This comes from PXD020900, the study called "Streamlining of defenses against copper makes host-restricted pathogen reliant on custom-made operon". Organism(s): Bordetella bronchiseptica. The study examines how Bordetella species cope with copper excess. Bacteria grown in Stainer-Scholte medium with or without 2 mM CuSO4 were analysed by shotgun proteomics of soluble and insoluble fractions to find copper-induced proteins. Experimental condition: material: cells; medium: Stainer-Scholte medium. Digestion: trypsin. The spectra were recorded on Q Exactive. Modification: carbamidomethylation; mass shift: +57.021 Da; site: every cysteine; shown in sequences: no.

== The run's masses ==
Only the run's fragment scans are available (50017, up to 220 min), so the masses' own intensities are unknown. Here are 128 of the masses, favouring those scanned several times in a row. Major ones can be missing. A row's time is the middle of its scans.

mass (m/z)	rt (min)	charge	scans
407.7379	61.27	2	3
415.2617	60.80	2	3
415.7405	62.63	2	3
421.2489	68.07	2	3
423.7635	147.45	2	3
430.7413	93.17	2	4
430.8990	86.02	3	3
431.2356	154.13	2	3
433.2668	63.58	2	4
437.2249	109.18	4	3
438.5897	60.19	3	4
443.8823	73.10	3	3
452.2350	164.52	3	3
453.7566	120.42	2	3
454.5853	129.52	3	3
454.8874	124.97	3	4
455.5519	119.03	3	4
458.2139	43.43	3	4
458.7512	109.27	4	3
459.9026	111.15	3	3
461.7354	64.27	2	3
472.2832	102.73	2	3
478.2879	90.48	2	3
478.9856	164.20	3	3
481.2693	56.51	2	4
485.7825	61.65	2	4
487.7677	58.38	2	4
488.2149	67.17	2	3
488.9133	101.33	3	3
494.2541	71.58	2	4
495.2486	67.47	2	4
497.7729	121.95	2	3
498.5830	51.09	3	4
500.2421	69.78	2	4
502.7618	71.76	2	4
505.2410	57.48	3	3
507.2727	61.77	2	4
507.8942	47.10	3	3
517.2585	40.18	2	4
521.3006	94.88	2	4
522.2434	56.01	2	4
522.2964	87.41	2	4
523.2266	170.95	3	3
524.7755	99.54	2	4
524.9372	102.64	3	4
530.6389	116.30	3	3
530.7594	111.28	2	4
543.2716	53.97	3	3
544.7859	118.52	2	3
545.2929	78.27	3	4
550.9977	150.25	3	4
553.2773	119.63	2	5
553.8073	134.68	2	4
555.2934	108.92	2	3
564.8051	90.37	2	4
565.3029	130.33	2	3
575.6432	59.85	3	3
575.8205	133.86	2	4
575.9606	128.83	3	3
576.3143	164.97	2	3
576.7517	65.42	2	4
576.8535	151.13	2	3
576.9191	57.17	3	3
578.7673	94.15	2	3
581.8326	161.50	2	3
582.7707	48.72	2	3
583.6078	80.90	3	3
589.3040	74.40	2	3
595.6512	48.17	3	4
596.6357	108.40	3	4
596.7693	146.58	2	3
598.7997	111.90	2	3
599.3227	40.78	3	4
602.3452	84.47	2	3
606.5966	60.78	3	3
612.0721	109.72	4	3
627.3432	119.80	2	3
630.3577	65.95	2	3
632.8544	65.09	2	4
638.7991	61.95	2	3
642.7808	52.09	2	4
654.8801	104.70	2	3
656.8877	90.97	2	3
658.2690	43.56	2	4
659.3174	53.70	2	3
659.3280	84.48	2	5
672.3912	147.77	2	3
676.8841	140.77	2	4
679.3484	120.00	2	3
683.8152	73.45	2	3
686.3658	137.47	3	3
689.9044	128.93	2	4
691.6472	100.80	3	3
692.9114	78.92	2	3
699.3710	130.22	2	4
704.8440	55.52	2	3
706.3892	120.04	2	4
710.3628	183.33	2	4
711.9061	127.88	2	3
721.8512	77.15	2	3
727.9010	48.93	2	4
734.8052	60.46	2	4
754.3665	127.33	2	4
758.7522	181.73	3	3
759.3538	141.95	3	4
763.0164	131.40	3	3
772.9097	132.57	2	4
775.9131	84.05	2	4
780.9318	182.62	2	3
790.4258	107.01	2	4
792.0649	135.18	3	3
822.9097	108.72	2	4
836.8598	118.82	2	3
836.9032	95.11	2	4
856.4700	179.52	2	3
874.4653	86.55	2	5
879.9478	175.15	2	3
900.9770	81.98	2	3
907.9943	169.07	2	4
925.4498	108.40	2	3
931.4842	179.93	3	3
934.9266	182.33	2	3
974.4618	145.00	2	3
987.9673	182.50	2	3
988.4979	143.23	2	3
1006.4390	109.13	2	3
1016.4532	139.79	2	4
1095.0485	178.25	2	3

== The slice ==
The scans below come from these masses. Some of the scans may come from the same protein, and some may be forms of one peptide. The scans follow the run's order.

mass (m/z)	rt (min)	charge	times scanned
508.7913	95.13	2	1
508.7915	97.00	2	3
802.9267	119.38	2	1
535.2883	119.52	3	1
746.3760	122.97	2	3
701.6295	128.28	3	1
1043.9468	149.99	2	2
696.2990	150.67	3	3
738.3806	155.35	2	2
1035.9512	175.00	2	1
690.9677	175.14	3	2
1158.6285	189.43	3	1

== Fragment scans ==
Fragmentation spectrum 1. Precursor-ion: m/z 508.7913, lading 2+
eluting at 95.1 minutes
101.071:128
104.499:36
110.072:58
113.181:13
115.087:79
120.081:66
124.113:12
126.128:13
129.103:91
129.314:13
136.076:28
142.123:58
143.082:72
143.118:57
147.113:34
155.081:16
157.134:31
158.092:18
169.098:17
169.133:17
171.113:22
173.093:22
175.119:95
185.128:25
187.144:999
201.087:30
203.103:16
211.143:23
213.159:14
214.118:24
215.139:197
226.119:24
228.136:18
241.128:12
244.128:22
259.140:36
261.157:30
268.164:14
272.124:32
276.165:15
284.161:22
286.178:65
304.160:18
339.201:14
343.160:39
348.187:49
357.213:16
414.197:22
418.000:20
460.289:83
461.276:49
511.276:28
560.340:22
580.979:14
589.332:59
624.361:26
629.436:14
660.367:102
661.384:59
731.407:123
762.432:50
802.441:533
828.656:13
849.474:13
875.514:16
Call: TIAAAEALTR, probability 0.99
Source protein: Anthranilate phosphoribosyltransferase (trpD, Q7WEK7)
Fragment annotation: 115.09 [internal AA-CO] | 143.08 [internal AA] | 157.13 [internal IA-CO] | 158.09 [y1-NH3] | 173.09 [internal AE-CO] | 175.12 [y1] | 185.13 [internal IA] | 187.14 [a2] | 201.09 [internal AE] | 214.12 [internal AAA] | 215.14 [b2] | 259.14 [y2-NH3] | 268.16 [b3-H2O] | 272.12 [internal AAE] | 276.17 [y2] | 286.18 [b3] | 339.20 [b4-H2O] | 343.16 [internal AAAE] | 357.21 [b4] | 460.29 [y4] | 589.33 [y5] | 660.37 [y6] | 731.41 [y7] | 802.44 [y8]

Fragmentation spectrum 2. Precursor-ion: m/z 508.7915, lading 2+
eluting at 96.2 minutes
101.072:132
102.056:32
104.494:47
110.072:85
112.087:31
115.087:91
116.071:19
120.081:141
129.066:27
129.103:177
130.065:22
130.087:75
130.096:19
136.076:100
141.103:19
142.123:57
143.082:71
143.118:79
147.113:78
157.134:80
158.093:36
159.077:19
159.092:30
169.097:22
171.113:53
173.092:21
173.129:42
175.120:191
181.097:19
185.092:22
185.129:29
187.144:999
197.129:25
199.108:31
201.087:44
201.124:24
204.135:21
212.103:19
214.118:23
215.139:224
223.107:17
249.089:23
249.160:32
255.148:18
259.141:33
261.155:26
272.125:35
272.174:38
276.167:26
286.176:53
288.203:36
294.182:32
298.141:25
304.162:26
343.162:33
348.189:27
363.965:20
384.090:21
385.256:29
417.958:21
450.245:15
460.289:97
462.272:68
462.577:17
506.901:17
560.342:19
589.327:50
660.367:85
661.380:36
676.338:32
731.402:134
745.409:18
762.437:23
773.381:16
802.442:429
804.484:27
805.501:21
The same precursor as scan 1. Recurring here: that scan's b3, y1, y2, y4, y5, y6, y7 and y8.
Call: TIAAAEALTR, probability 0.99
Source protein: Anthranilate phosphoribosyltransferase (trpD, Q7WEK7)
Fragment annotation: 102.06 [immonium E] | 112.09 [immonium R-NH3] | 115.09 [internal AA-CO] | 143.08 [internal AA] | 157.13 [internal IA-CO] | 158.09 [y1-NH3] | 173.09 [internal AE-CO] | 175.12 [y1] | 185.13 [internal IA] | 187.14 [a2] | 197.13 [b2-H2O] | 201.09 [internal AE] | 214.12 [internal AAA] | 215.14 [b2] | 259.14 [y2-NH3] | 272.13 [internal AAE] | 276.17 [y2] | 286.18 [b3] | 343.16 [internal AAAE] | 460.29 [y4] | 589.33 [y5] | 660.37 [y6] | 731.40 [y7] | 802.44 [y8]

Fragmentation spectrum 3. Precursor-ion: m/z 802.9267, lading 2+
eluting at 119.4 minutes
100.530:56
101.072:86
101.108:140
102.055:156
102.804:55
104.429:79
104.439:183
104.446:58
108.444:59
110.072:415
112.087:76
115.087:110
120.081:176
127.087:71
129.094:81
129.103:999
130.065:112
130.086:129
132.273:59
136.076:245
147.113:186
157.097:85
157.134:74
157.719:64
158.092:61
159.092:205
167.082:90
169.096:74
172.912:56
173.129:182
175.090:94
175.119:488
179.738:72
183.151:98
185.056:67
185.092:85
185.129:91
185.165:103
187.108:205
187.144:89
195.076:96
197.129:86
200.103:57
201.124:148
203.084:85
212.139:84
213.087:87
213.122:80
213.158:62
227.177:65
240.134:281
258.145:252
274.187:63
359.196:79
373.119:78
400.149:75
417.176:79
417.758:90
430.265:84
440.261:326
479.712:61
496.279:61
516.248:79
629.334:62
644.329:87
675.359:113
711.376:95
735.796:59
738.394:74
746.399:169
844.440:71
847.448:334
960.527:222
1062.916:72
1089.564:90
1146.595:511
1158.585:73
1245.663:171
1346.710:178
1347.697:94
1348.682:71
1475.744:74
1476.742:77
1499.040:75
Call: KETVGEITAAAQVMR as its M+1 isotope, probability 0.99
Source protein: Anthranilate phosphoribosyltransferase (trpD, Q7WEK7)
Fragment annotation: 101.07 [immonium Q] | 101.11 [a1] | 102.06 [immonium E] | 112.09 [immonium R-NH3] | 158.09 [y1-NH3] | 175.12 [y1] | 240.13 [b2-H2O] | 258.15 [b2] | 359.20 [b3] | 644.33 [b6] | 675.36 [y6] | 746.40 [y7] | 847.45 [y8] | 960.53 [y9] | 1089.56 [y10] | 1146.60 [y11] | 1245.66 [y12] | 1346.71 [y13] | 1475.74 [y14] | 1476.74 [y14 M+1]

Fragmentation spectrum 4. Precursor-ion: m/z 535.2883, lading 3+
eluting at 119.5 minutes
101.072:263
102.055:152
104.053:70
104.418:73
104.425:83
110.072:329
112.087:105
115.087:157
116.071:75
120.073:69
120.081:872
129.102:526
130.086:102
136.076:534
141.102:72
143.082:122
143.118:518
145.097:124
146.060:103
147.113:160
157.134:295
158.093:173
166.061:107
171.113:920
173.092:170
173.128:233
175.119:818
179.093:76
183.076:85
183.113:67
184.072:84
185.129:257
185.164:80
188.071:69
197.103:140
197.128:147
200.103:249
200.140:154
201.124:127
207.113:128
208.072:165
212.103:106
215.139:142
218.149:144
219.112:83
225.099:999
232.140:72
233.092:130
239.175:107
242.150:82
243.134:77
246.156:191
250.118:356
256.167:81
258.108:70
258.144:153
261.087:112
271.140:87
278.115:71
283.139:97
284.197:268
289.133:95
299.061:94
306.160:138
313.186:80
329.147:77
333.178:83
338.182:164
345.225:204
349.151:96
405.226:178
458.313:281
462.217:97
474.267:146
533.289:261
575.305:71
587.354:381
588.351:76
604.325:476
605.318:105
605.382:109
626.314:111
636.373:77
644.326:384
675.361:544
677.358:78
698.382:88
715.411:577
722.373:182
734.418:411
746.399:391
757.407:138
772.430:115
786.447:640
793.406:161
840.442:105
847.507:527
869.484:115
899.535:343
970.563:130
Call: KETVGEITAAAQVMR, probability 0.99
Source protein: Anthranilate phosphoribosyltransferase (trpD, Q7WEK7)
Fragment annotation: 101.07 [immonium Q] | 102.06 [immonium E] | 104.05 [immonium M] | 112.09 [immonium R-NH3] | 158.09 [y1-NH3] | 175.12 [y1] | 258.14 [b2] | 271.14 [internal AAQ] | 289.13 [y2-NH3] | 306.16 [y2] | 338.18 [y6^2] | 405.23 [y3] | 533.29 [y4] | 604.33 [y5] | 626.31 [b6-H2O] | 644.33 [b6] | 675.36 [y6] | 746.40 [y7] | 757.41 [b7] | 840.44 [b8-H2O]
Looks chimeric with: VALAQEIVAR (2+, m/z 535.32): 171.11 [b2] | 246.16 [y2] | 284.20 [b3] | 345.23 [y3] | 587.35 [y5] | 715.41 [y6] | 786.45 [y7] | 899.54 [y8] | 970.56 [y9]

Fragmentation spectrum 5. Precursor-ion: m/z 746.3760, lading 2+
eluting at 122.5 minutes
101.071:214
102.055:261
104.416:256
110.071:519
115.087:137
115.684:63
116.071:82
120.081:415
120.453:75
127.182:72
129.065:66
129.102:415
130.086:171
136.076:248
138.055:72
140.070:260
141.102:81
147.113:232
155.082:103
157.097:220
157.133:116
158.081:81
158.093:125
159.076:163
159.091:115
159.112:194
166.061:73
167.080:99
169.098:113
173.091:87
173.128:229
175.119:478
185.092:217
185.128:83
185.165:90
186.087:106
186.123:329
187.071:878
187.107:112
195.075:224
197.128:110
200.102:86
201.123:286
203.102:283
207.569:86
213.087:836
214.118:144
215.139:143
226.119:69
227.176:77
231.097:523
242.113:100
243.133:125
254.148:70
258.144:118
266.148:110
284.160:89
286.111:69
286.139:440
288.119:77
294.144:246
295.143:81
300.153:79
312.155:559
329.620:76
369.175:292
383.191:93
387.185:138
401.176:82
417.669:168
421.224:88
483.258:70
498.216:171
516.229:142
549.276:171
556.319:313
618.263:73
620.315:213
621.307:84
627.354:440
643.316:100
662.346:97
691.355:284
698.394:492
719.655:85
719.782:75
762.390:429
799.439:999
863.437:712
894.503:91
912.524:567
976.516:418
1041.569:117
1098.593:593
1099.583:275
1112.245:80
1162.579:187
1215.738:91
Call: ETVGEITAAAQVM[Oxidation]R, probability 0.99
Source protein: Anthranilate phosphoribosyltransferase (trpD, Q7WEK7)
Fragment annotation: 101.07 [immonium Q] | 102.06 [a1] | 158.09 [y1-NH3] | 175.12 [y1] | 203.10 [a2] | 213.09 [b2-H2O] | 214.12 [internal AAA] | 231.10 [b2] | 258.14 [internal TVG] | 286.14 [internal VGE] | 300.15 [internal GEI] | 312.16 [b3-H2O] | 369.18 [b4-H2O] | 387.19 [b4] | 421.22 [y3] | 498.22 [b5-H2O] | 516.23 [b5] | 549.28 [y4] | 556.32 [y5-CH4SO] | 620.32 [y5] | 627.35 [y6-CH4SO] | 691.36 [y6] | 698.39 [y7-CH4SO] | 762.39 [y7] | 799.44 [y8-CH4SO] | 863.44 [y8] | 912.52 [y9-CH4SO] | 976.52 [y9] | 1041.57 [y10-CH4SO] | 1098.59 [y11-CH4SO] | 1162.58 [y11]

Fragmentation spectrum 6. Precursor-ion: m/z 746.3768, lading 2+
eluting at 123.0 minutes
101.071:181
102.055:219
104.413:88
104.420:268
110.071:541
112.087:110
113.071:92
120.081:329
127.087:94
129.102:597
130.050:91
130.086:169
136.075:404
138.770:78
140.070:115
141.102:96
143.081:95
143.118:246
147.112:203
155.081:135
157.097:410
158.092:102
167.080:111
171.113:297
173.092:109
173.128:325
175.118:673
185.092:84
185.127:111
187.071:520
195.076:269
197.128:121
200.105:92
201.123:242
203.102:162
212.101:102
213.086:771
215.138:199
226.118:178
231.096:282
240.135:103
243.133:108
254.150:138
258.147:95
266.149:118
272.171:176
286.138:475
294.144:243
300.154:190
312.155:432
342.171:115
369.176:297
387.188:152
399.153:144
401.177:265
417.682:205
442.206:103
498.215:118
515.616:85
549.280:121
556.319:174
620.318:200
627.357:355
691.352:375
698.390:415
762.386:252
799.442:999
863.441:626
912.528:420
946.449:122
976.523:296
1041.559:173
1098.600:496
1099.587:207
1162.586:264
Same precursor as scan 5. Shared peaks include scan 5's y1, y4, y5, y6, y7, y8, y9 and y11.
Call: ETVGEITAAAQVM[Oxidation]R, probability 0.99
Source protein: Anthranilate phosphoribosyltransferase (trpD, Q7WEK7)
Fragment annotation: 101.07 [immonium Q] | 102.06 [a1] | 112.09 [immonium R-NH3] | 158.09 [y1-NH3] | 175.12 [y1] | 203.10 [a2] | 213.09 [b2-H2O] | 231.10 [b2] | 286.14 [internal VGE] | 300.15 [internal GEI] | 312.16 [b3-H2O] | 369.18 [b4-H2O] | 387.19 [b4] | 498.22 [b5-H2O] | 549.28 [y4] | 556.32 [y5-CH4SO] | 620.32 [y5] | 627.36 [y6-CH4SO] | 691.35 [y6] | 698.39 [y7-CH4SO] | 762.39 [y7] | 799.44 [y8-CH4SO] | 863.44 [y8] | 912.53 [y9-CH4SO] | 976.52 [y9] | 1162.59 [y11]

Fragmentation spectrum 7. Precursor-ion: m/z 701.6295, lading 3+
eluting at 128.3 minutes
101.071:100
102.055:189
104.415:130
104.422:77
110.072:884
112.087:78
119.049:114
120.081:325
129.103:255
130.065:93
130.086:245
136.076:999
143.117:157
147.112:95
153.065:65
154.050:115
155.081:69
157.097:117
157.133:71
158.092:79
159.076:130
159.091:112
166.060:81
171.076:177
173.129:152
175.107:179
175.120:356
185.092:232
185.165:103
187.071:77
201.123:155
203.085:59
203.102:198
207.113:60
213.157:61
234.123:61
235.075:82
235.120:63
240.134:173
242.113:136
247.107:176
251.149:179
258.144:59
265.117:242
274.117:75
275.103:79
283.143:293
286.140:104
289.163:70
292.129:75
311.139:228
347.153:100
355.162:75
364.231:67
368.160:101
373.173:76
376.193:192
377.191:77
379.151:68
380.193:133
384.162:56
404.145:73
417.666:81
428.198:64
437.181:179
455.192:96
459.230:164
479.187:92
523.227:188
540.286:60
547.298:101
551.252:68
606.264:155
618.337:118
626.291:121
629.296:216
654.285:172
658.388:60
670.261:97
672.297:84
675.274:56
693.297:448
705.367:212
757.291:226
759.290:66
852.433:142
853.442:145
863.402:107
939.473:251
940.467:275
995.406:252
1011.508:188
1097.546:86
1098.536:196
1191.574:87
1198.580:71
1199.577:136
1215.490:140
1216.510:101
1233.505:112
Call: EYEIHPEDYGLSM[Oxidation]M[Oxidation]SNR, probability 0.99
Source protein: Anthranilate phosphoribosyltransferase (trpD, Q7WEK7)
Fragment annotation: 102.06 [a1] | 110.07 [immonium H] | 112.09 [immonium R-NH3] | 136.08 [immonium Y] | 158.09 [y1-NH3] | 175.12 [y1] | 240.13 [internal GLS-H2O] | 258.14 [internal GLS] | 265.12 [a2] | 275.10 [b2-H2O] | 289.16 [y2] | 347.15 [y6-CH4SO^2] | 376.19 [y3] | 379.15 [y6^2] | 380.19 [internal EIH] | 404.15 [b3-H2O] | 455.19 [y8-H2O^2] | 459.23 [y4-CH4SO] | 479.19 [internal HPED] | 523.23 [y4] | 606.26 [y5-CH4SO] | 654.29 [b5-H2O] | 670.26 [y5] | 672.30 [b5] | 693.30 [y6-CH4SO] | 757.29 [y6] | 863.40 [y8-CH4SO] | 995.41 [b8-H2O] | 1215.49 [b10-H2O] | 1233.51 [b10]
Looks chimeric with: TTTSASFSAGLAMR (2+, m/z 700.84): 203.10 [b2] | 547.30 [y5] | 618.34 [y6] | 705.37 [y7] | 852.43 [y8] | 939.47 [y9] | 1198.58 [y12]

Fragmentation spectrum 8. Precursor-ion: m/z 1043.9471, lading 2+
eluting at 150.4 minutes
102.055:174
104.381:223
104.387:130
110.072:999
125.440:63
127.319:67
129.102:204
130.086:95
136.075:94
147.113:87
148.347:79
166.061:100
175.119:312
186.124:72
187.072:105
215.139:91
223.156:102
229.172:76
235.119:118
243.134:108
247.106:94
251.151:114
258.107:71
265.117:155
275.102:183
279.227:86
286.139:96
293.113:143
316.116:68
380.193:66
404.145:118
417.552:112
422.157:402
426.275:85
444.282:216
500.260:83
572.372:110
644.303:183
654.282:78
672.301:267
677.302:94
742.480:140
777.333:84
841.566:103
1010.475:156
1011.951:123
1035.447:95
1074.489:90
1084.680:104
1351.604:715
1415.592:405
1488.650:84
Call: EYEIHPEDYGLSM[Oxidation]MSNR, probability 0.50; EYEIHPEDYGLSMM[Oxidation]SNR, probability 0.40
Source protein: Anthranilate phosphoribosyltransferase (trpD, Q7WEK7)
Fragment annotation (first sequence): 102.06 [a1] | 110.07 [immonium H] | 136.08 [immonium Y] | 175.12 [y1] | 215.14 [internal EI-CO] | 223.16 [internal IH-CO] | 235.12 [internal HP] | 243.13 [internal EI] | 251.15 [internal IH] | 265.12 [a2] | 275.10 [b2-H2O] | 293.11 [b2] | 380.19 [internal EIH] | 404.15 [b3-H2O] | 422.16 [b3] | 644.30 [a5] | 654.28 [y5] | 672.30 [b5] | 677.30 [y6-CH4SO] | 1010.48 [y9-CH4SO] | 1011.95 [parent-CH4SO^2] | 1035.45 [parent-NH3^2] | 1074.49 [y9] | 1351.60 [y12-CH4SO] | 1415.59 [y12] | 1488.65 [y13-CH4SO]

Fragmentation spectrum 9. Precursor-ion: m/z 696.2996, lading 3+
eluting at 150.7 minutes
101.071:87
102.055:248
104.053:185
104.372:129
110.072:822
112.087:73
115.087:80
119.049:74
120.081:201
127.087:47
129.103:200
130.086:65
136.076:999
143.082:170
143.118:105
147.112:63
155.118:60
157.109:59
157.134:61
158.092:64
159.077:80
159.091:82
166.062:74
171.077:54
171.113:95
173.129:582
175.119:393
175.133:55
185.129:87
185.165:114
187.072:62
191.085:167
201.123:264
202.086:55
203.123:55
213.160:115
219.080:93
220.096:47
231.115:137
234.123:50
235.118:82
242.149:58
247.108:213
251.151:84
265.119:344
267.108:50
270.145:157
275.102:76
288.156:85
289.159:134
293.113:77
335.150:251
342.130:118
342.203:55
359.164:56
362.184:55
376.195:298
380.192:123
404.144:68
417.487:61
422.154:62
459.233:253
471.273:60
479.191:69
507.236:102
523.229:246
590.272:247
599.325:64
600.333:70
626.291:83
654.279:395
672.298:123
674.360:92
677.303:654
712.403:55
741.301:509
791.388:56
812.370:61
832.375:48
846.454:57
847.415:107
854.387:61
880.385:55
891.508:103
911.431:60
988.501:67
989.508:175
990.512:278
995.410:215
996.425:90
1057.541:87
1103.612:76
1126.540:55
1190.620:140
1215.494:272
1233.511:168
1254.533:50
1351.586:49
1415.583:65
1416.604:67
Relative to scan 7, this peptide measures about 15.99 Da lighter. Shared peaks include scan 7's b5, b10, y1, y2, y3 and y4. Moved by the same mass: scan 7's y5 to 654.28, y6 to 741.30.
Call: EYEIHPEDYGLSMM[Oxidation]SNR, probability 0.80; EYEIHPEDYGLSM[Oxidation]MSNR, probability 0.20
Source protein: Anthranilate phosphoribosyltransferase (trpD, Q7WEK7)
Fragment annotation (first sequence): 102.06 [a1] | 104.05 [immonium M] | 110.07 [immonium H] | 112.09 [immonium R-NH3] | 136.08 [immonium Y] | 143.12 [internal GL-CO] | 157.11 [y1-H2O] | 158.09 [y1-NH3] | 171.11 [internal GL] | 173.13 [internal LS-CO] | 175.12 [y1] | 191.09 [internal SM-CO] | 201.12 [internal LS] | 219.08 [internal SM] | 235.12 [internal HP] | 251.15 [internal IH] | 265.12 [a2] | 275.10 [b2-H2O] | 289.16 [y2] | 293.11 [b2] | 342.13 [internal PED] | 359.16 [y3-NH3] | 362.18 [internal EIH-H2O] | 376.20 [y3] | 380.19 [internal EIH] | 404.14 [b3-H2O] | 422.15 [b3] | 459.23 [y4-CH4SO] | 479.19 [internal HPED] | 523.23 [y4] | 590.27 [y5-CH4SO] | 654.28 [y5] | 672.30 [b5] | 677.30 [y6-CH4SO] | 741.30 [y6] | 854.39 [y7] | 880.39 [b7-H2O] | 995.41 [b8-H2O] | 1215.49 [b10-H2O] | 1233.51 [b10] | 1254.53 [y11-CH4SO] | 1351.59 [y12-CH4SO] | 1415.58 [y12]

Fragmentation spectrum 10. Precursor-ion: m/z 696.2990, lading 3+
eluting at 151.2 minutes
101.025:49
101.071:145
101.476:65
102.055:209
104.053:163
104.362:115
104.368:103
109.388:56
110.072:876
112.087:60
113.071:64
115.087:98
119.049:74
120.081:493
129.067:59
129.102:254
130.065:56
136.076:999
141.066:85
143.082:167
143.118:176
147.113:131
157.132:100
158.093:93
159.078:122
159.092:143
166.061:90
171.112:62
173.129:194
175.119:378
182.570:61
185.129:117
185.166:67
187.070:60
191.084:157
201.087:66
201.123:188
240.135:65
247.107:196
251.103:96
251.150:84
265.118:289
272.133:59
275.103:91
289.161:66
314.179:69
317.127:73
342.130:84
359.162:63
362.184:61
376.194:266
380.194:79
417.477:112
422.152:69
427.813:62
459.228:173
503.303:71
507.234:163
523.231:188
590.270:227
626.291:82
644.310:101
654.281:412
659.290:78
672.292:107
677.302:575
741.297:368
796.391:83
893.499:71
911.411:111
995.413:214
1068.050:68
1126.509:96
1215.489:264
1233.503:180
Against scan 7, this peptide measures about 15.99 Da lighter. Recurring here: that scan's b5, b10, y1, y2 and y3. Shifted by that mass: that scan's y4 to 507.23, y5 to 654.28, y6 to 741.30.
Call: EYEIHPEDYGLSM[Oxidation]MSNR, probability 0.60; EYEIHPEDYGLSMM[Oxidation]SNR, probability 0.40
Source protein: Anthranilate phosphoribosyltransferase (trpD, Q7WEK7)
Fragment annotation (first sequence): 102.06 [a1] | 104.05 [immonium M] | 110.07 [immonium H] | 112.09 [immonium R-NH3] | 136.08 [immonium Y] | 143.12 [internal GL-CO] | 158.09 [y1-NH3] | 171.11 [internal GL] | 173.13 [internal LS-CO] | 175.12 [y1] | 201.12 [internal LS] | 251.15 [internal IH] | 265.12 [a2] | 272.13 [y2-NH3] | 275.10 [b2-H2O] | 289.16 [y2] | 342.13 [internal PED] | 359.16 [y3-NH3] | 362.18 [internal EIH-H2O] | 376.19 [y3] | 380.19 [internal EIH] | 422.15 [b3] | 507.23 [y4] | 590.27 [y5-CH4SO] | 654.28 [y5] | 672.29 [b5] | 677.30 [y6-CH4SO] | 741.30 [y6] | 911.41 [y8] | 995.41 [b8-H2O] | 1215.49 [b10-H2O] | 1233.50 [b10]

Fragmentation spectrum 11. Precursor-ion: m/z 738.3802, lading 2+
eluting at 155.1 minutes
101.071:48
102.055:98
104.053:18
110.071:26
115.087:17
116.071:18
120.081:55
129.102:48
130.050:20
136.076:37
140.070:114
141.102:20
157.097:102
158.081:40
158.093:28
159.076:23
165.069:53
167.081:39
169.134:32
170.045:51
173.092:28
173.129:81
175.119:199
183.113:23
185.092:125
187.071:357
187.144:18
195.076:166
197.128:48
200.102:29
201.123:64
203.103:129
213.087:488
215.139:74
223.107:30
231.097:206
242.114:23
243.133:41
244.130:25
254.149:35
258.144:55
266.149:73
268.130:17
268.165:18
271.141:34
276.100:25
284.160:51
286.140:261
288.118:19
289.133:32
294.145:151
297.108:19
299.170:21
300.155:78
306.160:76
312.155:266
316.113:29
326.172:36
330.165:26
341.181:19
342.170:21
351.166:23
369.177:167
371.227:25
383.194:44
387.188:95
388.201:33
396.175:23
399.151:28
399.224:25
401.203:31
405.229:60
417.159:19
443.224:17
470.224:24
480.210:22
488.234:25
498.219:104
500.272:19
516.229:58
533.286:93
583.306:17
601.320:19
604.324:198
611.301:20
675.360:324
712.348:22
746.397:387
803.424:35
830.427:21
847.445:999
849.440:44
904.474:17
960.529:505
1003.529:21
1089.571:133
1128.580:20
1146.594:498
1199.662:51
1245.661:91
Relative to scan 5, the neutral mass is about 15.99 Da lighter. Shared peaks include that scan's b2, b4, b5 and y1. Shifted by that mass: scan 5's y3 to 405.23, y4 to 533.29, y5 to 604.32, y6 to 675.36, y7 to 746.40.
Call: ETVGEITAAAQVMR, probability 0.99
Source protein: Anthranilate phosphoribosyltransferase (trpD, Q7WEK7)
Fragment annotation: 101.07 [immonium Q] | 102.06 [a1] | 104.05 [immonium M] | 129.10 [internal VG-CO] | 157.10 [internal VG] | 158.09 [y1-NH3] | 159.08 [internal GE-CO] | 173.09 [internal TA] | 173.13 [internal TV-CO] | 175.12 [y1] | 183.11 [internal TV-H2O] | 187.07 [internal GE] | 187.14 [internal IT-CO] | 197.13 [internal IT-H2O] | 200.10 [internal AQ] | 201.12 [internal TV] | 203.10 [a2] | 213.09 [b2-H2O] | 215.14 [internal IT] | 231.10 [b2] | 243.13 [internal EI] | 244.13 [internal TAA] | 258.14 [internal TVG] | 268.13 [internal VGE-H2O] | 271.14 [internal AAQ] | 286.14 [internal VGE] | 289.13 [y2-NH3] | 299.17 [internal AQV] | 300.16 [internal GEI] | 306.16 [y2] | 312.16 [b3-H2O] | 330.17 [b3] | 369.18 [b4-H2O] | 387.19 [b4] | 388.20 [y3-NH3] | 399.22 [internal VGEI] | 401.20 [internal GEIT] | 405.23 [y3] | 488.23 [a5] | 498.22 [b5-H2O] | 516.23 [b5] | 533.29 [y4] | 604.32 [y5] | 611.30 [b6-H2O] | 675.36 [y6] | 712.35 [b7-H2O] | 746.40 [y7] | 830.43 [y8-NH3] | 847.45 [y8] | 960.53 [y9] | 1089.57 [y10] | 1128.58 [y11-H2O] | 1146.59 [y11] | 1245.66 [y12]

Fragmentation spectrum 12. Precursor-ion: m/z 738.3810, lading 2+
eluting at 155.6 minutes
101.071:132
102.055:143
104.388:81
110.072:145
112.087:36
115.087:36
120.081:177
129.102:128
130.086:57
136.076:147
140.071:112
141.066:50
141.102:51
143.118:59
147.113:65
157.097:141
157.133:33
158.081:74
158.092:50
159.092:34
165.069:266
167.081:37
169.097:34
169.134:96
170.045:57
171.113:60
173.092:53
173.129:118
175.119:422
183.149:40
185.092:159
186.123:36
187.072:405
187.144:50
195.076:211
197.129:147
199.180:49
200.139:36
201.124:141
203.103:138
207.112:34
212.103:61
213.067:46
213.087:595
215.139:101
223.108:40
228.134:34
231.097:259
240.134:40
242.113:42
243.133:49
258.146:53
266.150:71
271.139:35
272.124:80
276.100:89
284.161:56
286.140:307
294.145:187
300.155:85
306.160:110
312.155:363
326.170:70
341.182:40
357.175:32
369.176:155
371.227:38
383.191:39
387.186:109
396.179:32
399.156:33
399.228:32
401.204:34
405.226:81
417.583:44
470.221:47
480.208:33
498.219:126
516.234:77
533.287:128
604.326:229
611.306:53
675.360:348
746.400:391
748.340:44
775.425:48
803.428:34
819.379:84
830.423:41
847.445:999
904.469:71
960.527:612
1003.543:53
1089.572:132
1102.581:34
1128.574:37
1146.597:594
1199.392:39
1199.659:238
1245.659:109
Same precursor as scan 11. Recurring here: scan 11's y5, y6, y7, y8, y9, y10, y11 and y12.
Call: ETVGEITAAAQVMR, probability 0.99
Source protein: Anthranilate phosphoribosyltransferase (trpD, Q7WEK7)
Fragment annotation: 101.07 [immonium Q] | 102.06 [a1] | 112.09 [immonium R-NH3] | 129.10 [internal VG-CO] | 157.10 [internal VG] | 158.09 [y1-NH3] | 173.09 [internal TA] | 173.13 [internal TV-CO] | 175.12 [y1] | 187.07 [internal GE] | 187.14 [internal IT-CO] | 197.13 [internal IT-H2O] | 200.14 [internal QV-CO] | 201.12 [internal TV] | 203.10 [a2] | 213.09 [b2-H2O] | 215.14 [internal IT] | 228.13 [internal QV] | 231.10 [b2] | 240.13 [internal TVG-H2O] | 243.13 [internal EI] | 258.15 [internal TVG] | 271.14 [internal AAQ] | 286.14 [internal VGE] | 300.16 [internal GEI] | 306.16 [y2] | 312.16 [b3-H2O] | 369.18 [b4-H2O] | 387.19 [b4] | 401.20 [internal GEIT] | 405.23 [y3] | 498.22 [b5-H2O] | 516.23 [b5] | 533.29 [y4] | 604.33 [y5] | 611.31 [b6-H2O] | 675.36 [y6] | 746.40 [y7] | 830.42 [y8-NH3] | 847.45 [y8] | 960.53 [y9] | 1089.57 [y10] | 1128.57 [y11-H2O] | 1146.60 [y11] | 1245.66 [y12]

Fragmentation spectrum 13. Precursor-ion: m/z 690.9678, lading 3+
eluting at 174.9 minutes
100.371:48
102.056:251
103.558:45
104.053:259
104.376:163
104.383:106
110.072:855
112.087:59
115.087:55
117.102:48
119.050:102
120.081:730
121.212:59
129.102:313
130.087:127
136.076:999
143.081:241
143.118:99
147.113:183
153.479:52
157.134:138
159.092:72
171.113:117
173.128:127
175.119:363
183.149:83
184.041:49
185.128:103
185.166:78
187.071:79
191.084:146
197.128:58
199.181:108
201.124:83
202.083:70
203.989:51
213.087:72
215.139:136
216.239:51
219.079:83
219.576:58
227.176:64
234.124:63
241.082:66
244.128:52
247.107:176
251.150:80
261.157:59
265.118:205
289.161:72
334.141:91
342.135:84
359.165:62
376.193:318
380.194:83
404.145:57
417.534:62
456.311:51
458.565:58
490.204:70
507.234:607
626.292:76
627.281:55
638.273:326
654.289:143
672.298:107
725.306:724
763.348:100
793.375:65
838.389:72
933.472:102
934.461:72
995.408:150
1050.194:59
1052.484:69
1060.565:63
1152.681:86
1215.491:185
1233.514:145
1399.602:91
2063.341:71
Against scan 7, the neutral mass is about 31.99 Da lighter. The peaks in common include that scan's b5, b10, y1, y2 and y3. Shifted by that mass: scan 7's y5 to 638.27, y6 to 725.31.
Call: EYEIHPEDYGLSMMSNR, probability 0.99
Source protein: Anthranilate phosphoribosyltransferase (trpD, Q7WEK7)
Fragment annotation: 102.06 [a1] | 104.05 [immonium M] | 110.07 [immonium H] | 112.09 [immonium R-NH3] | 136.08 [immonium Y] | 143.12 [internal GL-CO] | 171.11 [internal GL] | 173.13 [internal LS-CO] | 175.12 [y1] | 191.08 [internal SM-CO] | 201.12 [internal LS] | 202.08 [internal SN] | 219.08 [internal SM] | 251.15 [internal IH] | 265.12 [a2] | 289.16 [y2] | 359.17 [y3-NH3] | 376.19 [y3] | 380.19 [internal EIH] | 404.15 [b3-H2O] | 490.20 [y4-NH3] | 507.23 [y4] | 638.27 [y5] | 654.29 [b5-H2O] | 672.30 [b5] | 725.31 [y6] | 838.39 [y7] | 995.41 [b8-H2O] | 1215.49 [b10-H2O] | 1233.51 [b10] | 1399.60 [y12]

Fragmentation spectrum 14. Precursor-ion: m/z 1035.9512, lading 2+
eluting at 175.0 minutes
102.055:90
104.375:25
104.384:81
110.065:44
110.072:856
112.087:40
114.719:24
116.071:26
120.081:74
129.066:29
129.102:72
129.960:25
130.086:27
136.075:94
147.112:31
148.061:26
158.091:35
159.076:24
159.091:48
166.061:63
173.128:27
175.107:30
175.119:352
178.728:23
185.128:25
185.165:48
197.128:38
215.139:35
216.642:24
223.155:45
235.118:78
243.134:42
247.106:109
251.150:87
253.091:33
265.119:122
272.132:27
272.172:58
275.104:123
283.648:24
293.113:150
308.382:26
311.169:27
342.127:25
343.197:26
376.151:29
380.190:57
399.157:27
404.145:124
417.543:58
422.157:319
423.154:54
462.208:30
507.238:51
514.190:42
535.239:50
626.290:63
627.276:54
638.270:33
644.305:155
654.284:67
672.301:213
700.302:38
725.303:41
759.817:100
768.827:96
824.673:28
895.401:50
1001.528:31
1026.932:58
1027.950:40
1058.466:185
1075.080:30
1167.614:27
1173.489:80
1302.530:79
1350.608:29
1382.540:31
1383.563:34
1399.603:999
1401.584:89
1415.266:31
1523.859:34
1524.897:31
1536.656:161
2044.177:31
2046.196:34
Same neutral mass as scan 13, at another charge and at about the same time. Recurring here: scan 13's b5, y1, y4, y5, y6 and y12.
Call: EYEIHPEDYGLSMMSNR, probability 0.99
Source protein: Anthranilate phosphoribosyltransferase (trpD, Q7WEK7)
Fragment annotation: 102.06 [a1] | 110.07 [immonium H] | 112.09 [immonium R-NH3] | 136.08 [immonium Y] | 158.09 [y1-NH3] | 175.12 [y1] | 215.14 [internal EI-CO] | 223.16 [internal IH-CO] | 235.12 [internal HP] | 243.13 [internal EI] | 251.15 [internal IH] | 265.12 [a2] | 272.13 [y2-NH3] | 275.10 [b2-H2O] | 293.11 [b2] | 342.13 [internal PED] | 380.19 [internal EIH] | 404.15 [b3-H2O] | 422.16 [b3] | 507.24 [y4] | 535.24 [b4] | 638.27 [y5] | 644.31 [a5] | 654.28 [b5-H2O] | 672.30 [b5] | 700.30 [y12^2] | 725.30 [y6] | 759.82 [y13-H2O^2] | 768.83 [y13^2] | 895.40 [y8] | 1026.93 [parent-H2O^2] | 1058.47 [y9] | 1173.49 [y10] | 1302.53 [y11] | 1399.60 [y12] | 1536.66 [y13]

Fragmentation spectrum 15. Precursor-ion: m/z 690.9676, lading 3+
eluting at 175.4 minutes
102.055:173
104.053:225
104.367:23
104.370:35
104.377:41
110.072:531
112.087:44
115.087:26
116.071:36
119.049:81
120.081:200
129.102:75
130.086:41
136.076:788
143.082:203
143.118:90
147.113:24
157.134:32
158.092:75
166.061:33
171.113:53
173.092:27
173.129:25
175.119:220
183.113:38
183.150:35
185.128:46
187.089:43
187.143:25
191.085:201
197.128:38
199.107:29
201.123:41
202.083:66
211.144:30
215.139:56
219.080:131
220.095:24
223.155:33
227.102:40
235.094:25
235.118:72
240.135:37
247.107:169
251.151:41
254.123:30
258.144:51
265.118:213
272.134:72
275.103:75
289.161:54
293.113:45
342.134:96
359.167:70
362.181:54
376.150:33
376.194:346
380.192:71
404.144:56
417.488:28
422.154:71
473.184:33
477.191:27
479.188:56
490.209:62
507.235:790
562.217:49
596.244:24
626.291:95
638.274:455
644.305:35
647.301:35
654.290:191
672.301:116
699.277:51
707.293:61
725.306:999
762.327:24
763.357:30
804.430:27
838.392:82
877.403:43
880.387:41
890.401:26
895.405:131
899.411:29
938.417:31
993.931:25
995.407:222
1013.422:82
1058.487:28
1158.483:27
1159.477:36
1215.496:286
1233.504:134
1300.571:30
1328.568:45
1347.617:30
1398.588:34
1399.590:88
Same precursor as scan 13. Shared peaks include that scan's y1, y2, y3, y4, y5, y6, y7 and y12.
Call: EYEIHPEDYGLSMMSNR, probability 0.99
Source protein: Anthranilate phosphoribosyltransferase (trpD, Q7WEK7)
Fragment annotation: 102.06 [a1] | 104.05 [immonium M] | 110.07 [immonium H] | 112.09 [immonium R-NH3] | 136.08 [immonium Y] | 143.12 [internal GL-CO] | 158.09 [y1-NH3] | 171.11 [internal GL] | 173.13 [internal LS-CO] | 175.12 [y1] | 183.11 [internal LS-H2O] | 191.09 [internal SM-CO] | 199.11 [internal PE-CO] | 201.12 [internal LS] | 202.08 [internal SN] | 219.08 [internal SM] | 223.16 [internal IH-CO] | 227.10 [internal PE] | 235.12 [internal HP] | 240.14 [internal GLS-H2O] | 251.15 [internal IH] | 254.12 [y4^2] | 258.14 [internal GLS] | 265.12 [a2] | 272.13 [y2-NH3] | 275.10 [b2-H2O] | 289.16 [y2] | 293.11 [b2] | 359.17 [y3-NH3] | 362.18 [internal EIH-H2O] | 376.19 [y3] | 380.19 [internal EIH] | 404.14 [b3-H2O] | 422.15 [b3] | 479.19 [internal HPED] | 490.21 [y4-NH3] | 507.24 [y4] | 562.22 [internal PEDYG] | 638.27 [y5] | 644.31 [a5] | 654.29 [b5-H2O] | 672.30 [b5] | 707.29 [y6-H2O] | 725.31 [y6] | 838.39 [y7] | 877.40 [y8-H2O] | 880.39 [b7-H2O] | 895.41 [y8] | 995.41 [b8-H2O] | 1013.42 [b8] | 1058.49 [y9] | 1158.48 [b9-H2O] | 1159.48 [b9-H2O M+1] | 1215.50 [b10-H2O] | 1233.50 [b10] | 1328.57 [b11-H2O] | 1399.59 [y12]

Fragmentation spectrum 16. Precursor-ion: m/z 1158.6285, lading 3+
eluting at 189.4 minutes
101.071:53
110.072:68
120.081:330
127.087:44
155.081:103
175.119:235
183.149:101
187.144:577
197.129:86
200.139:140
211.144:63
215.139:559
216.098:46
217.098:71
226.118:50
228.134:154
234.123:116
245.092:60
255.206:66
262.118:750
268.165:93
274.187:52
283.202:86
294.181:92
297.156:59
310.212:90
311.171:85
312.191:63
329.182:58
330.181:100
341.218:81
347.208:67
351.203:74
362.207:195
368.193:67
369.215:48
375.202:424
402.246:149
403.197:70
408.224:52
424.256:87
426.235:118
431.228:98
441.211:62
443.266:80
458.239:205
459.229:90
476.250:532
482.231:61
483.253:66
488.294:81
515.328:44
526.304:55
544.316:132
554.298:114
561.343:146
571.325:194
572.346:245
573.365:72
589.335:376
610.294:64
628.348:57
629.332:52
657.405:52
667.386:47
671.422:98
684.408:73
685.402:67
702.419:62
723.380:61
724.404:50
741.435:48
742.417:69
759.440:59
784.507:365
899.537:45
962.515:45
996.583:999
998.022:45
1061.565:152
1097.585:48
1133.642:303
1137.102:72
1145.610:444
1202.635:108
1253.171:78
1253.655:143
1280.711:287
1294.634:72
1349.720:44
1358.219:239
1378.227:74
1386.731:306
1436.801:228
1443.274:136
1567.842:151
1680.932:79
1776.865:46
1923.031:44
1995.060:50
Call: TIFNILGPLTNPAGAANQLMGVFHPDLVGIQVR, probability 0.99
Source protein: Anthranilate phosphoribosyltransferase (trpD, Q7WEK7)
Fragment annotation: 101.07 [immonium Q] | 110.07 [immonium H] | 120.08 [immonium F] | 127.09 [internal GP-CO] | 155.08 [internal GP] | 175.12 [y1] | 183.15 [internal PL-CO] | 187.14 [a2] | 197.13 [b2-H2O] | 200.14 [internal NI-CO] | 211.14 [internal PL] | 215.14 [b2] | 216.10 [internal TN] | 226.12 [internal PAG] | 228.13 [internal NI] | 234.12 [internal FN-CO] | 262.12 [internal FN] | 268.17 [internal LGP] | 274.19 [y2] | 294.18 [internal PLT-H2O] | 297.16 [internal PAGA] | 311.17 [internal LTN-H2O] | 312.19 [internal PLT] | 329.18 [internal LTN] | 341.22 [internal NIL] | 362.21 [b3] | 368.19 [internal PAGAA] | 369.22 [internal GPLT] | 375.20 [internal IFN] | 402.25 [y3] | 426.24 [internal PLTN] | 458.24 [b4-H2O] | 459.23 [b4-NH3] | 476.25 [b4] | 515.33 [y4] | 561.34 [a5] | 571.33 [b5-H2O] | 572.35 [y5] | 589.34 [b5] | 671.42 [y6] | 684.41 [b6-H2O] | 702.42 [b6] | 741.44 [b7-H2O] | 742.42 [b7-NH3] | 759.44 [b7] | 784.51 [y7] | 899.54 [y8] | 996.58 [y9] | 1061.57 [y20^2] | 1133.64 [y10] | 1137.10 [y22-NH3^2] | 1145.61 [y22^2] | 1202.64 [y23^2] | 1280.71 [y11] | 1349.72 [y26-NH3^2] | 1358.22 [y26^2] | 1378.23 [y27-NH3^2] | 1386.73 [y27^2] | 1436.80 [y13] | 1443.27 [y28^2] | 1567.84 [y14] | 1680.93 [y15] | 1923.03 [y17]

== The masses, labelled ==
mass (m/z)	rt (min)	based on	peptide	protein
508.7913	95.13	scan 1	TIAAAEALTR	trpD
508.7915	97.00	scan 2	TIAAAEALTR	trpD
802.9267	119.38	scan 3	KETVGEITAAAQVMR as its M+1 isotope	trpD
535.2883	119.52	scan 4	KETVGEITAAAQVMR	trpD
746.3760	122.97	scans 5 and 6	ETVGEITAAAQVM[Oxidation]R	trpD
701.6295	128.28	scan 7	EYEIHPEDYGLSM[Oxidation]M[Oxidation]SNR	trpD
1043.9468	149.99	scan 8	EYEIHPEDYGLSM[Oxidation]MSNR (site uncertain)	trpD
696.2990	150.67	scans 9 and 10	EYEIHPEDYGLSMM[Oxidation]SNR (site uncertain)	trpD
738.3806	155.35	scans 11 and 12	ETVGEITAAAQVMR	trpD
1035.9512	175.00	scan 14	EYEIHPEDYGLSMMSNR	trpD
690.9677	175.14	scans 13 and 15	EYEIHPEDYGLSMMSNR	trpD
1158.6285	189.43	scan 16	TIFNILGPLTNPAGAANQLMGVFHPDLVGIQVR	trpD

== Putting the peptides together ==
- Scans 1, 2, 3, 4, 5, 6, 7, 8, 9, 10, 11, 12, 13, 14, 15 and 16: 5 peptides of Anthranilate phosphoribosyltransferase (trpD, Q7WEK7). These scans cover residues 2-11, 51-65, 177-209 and 249-265 of its 343 residues.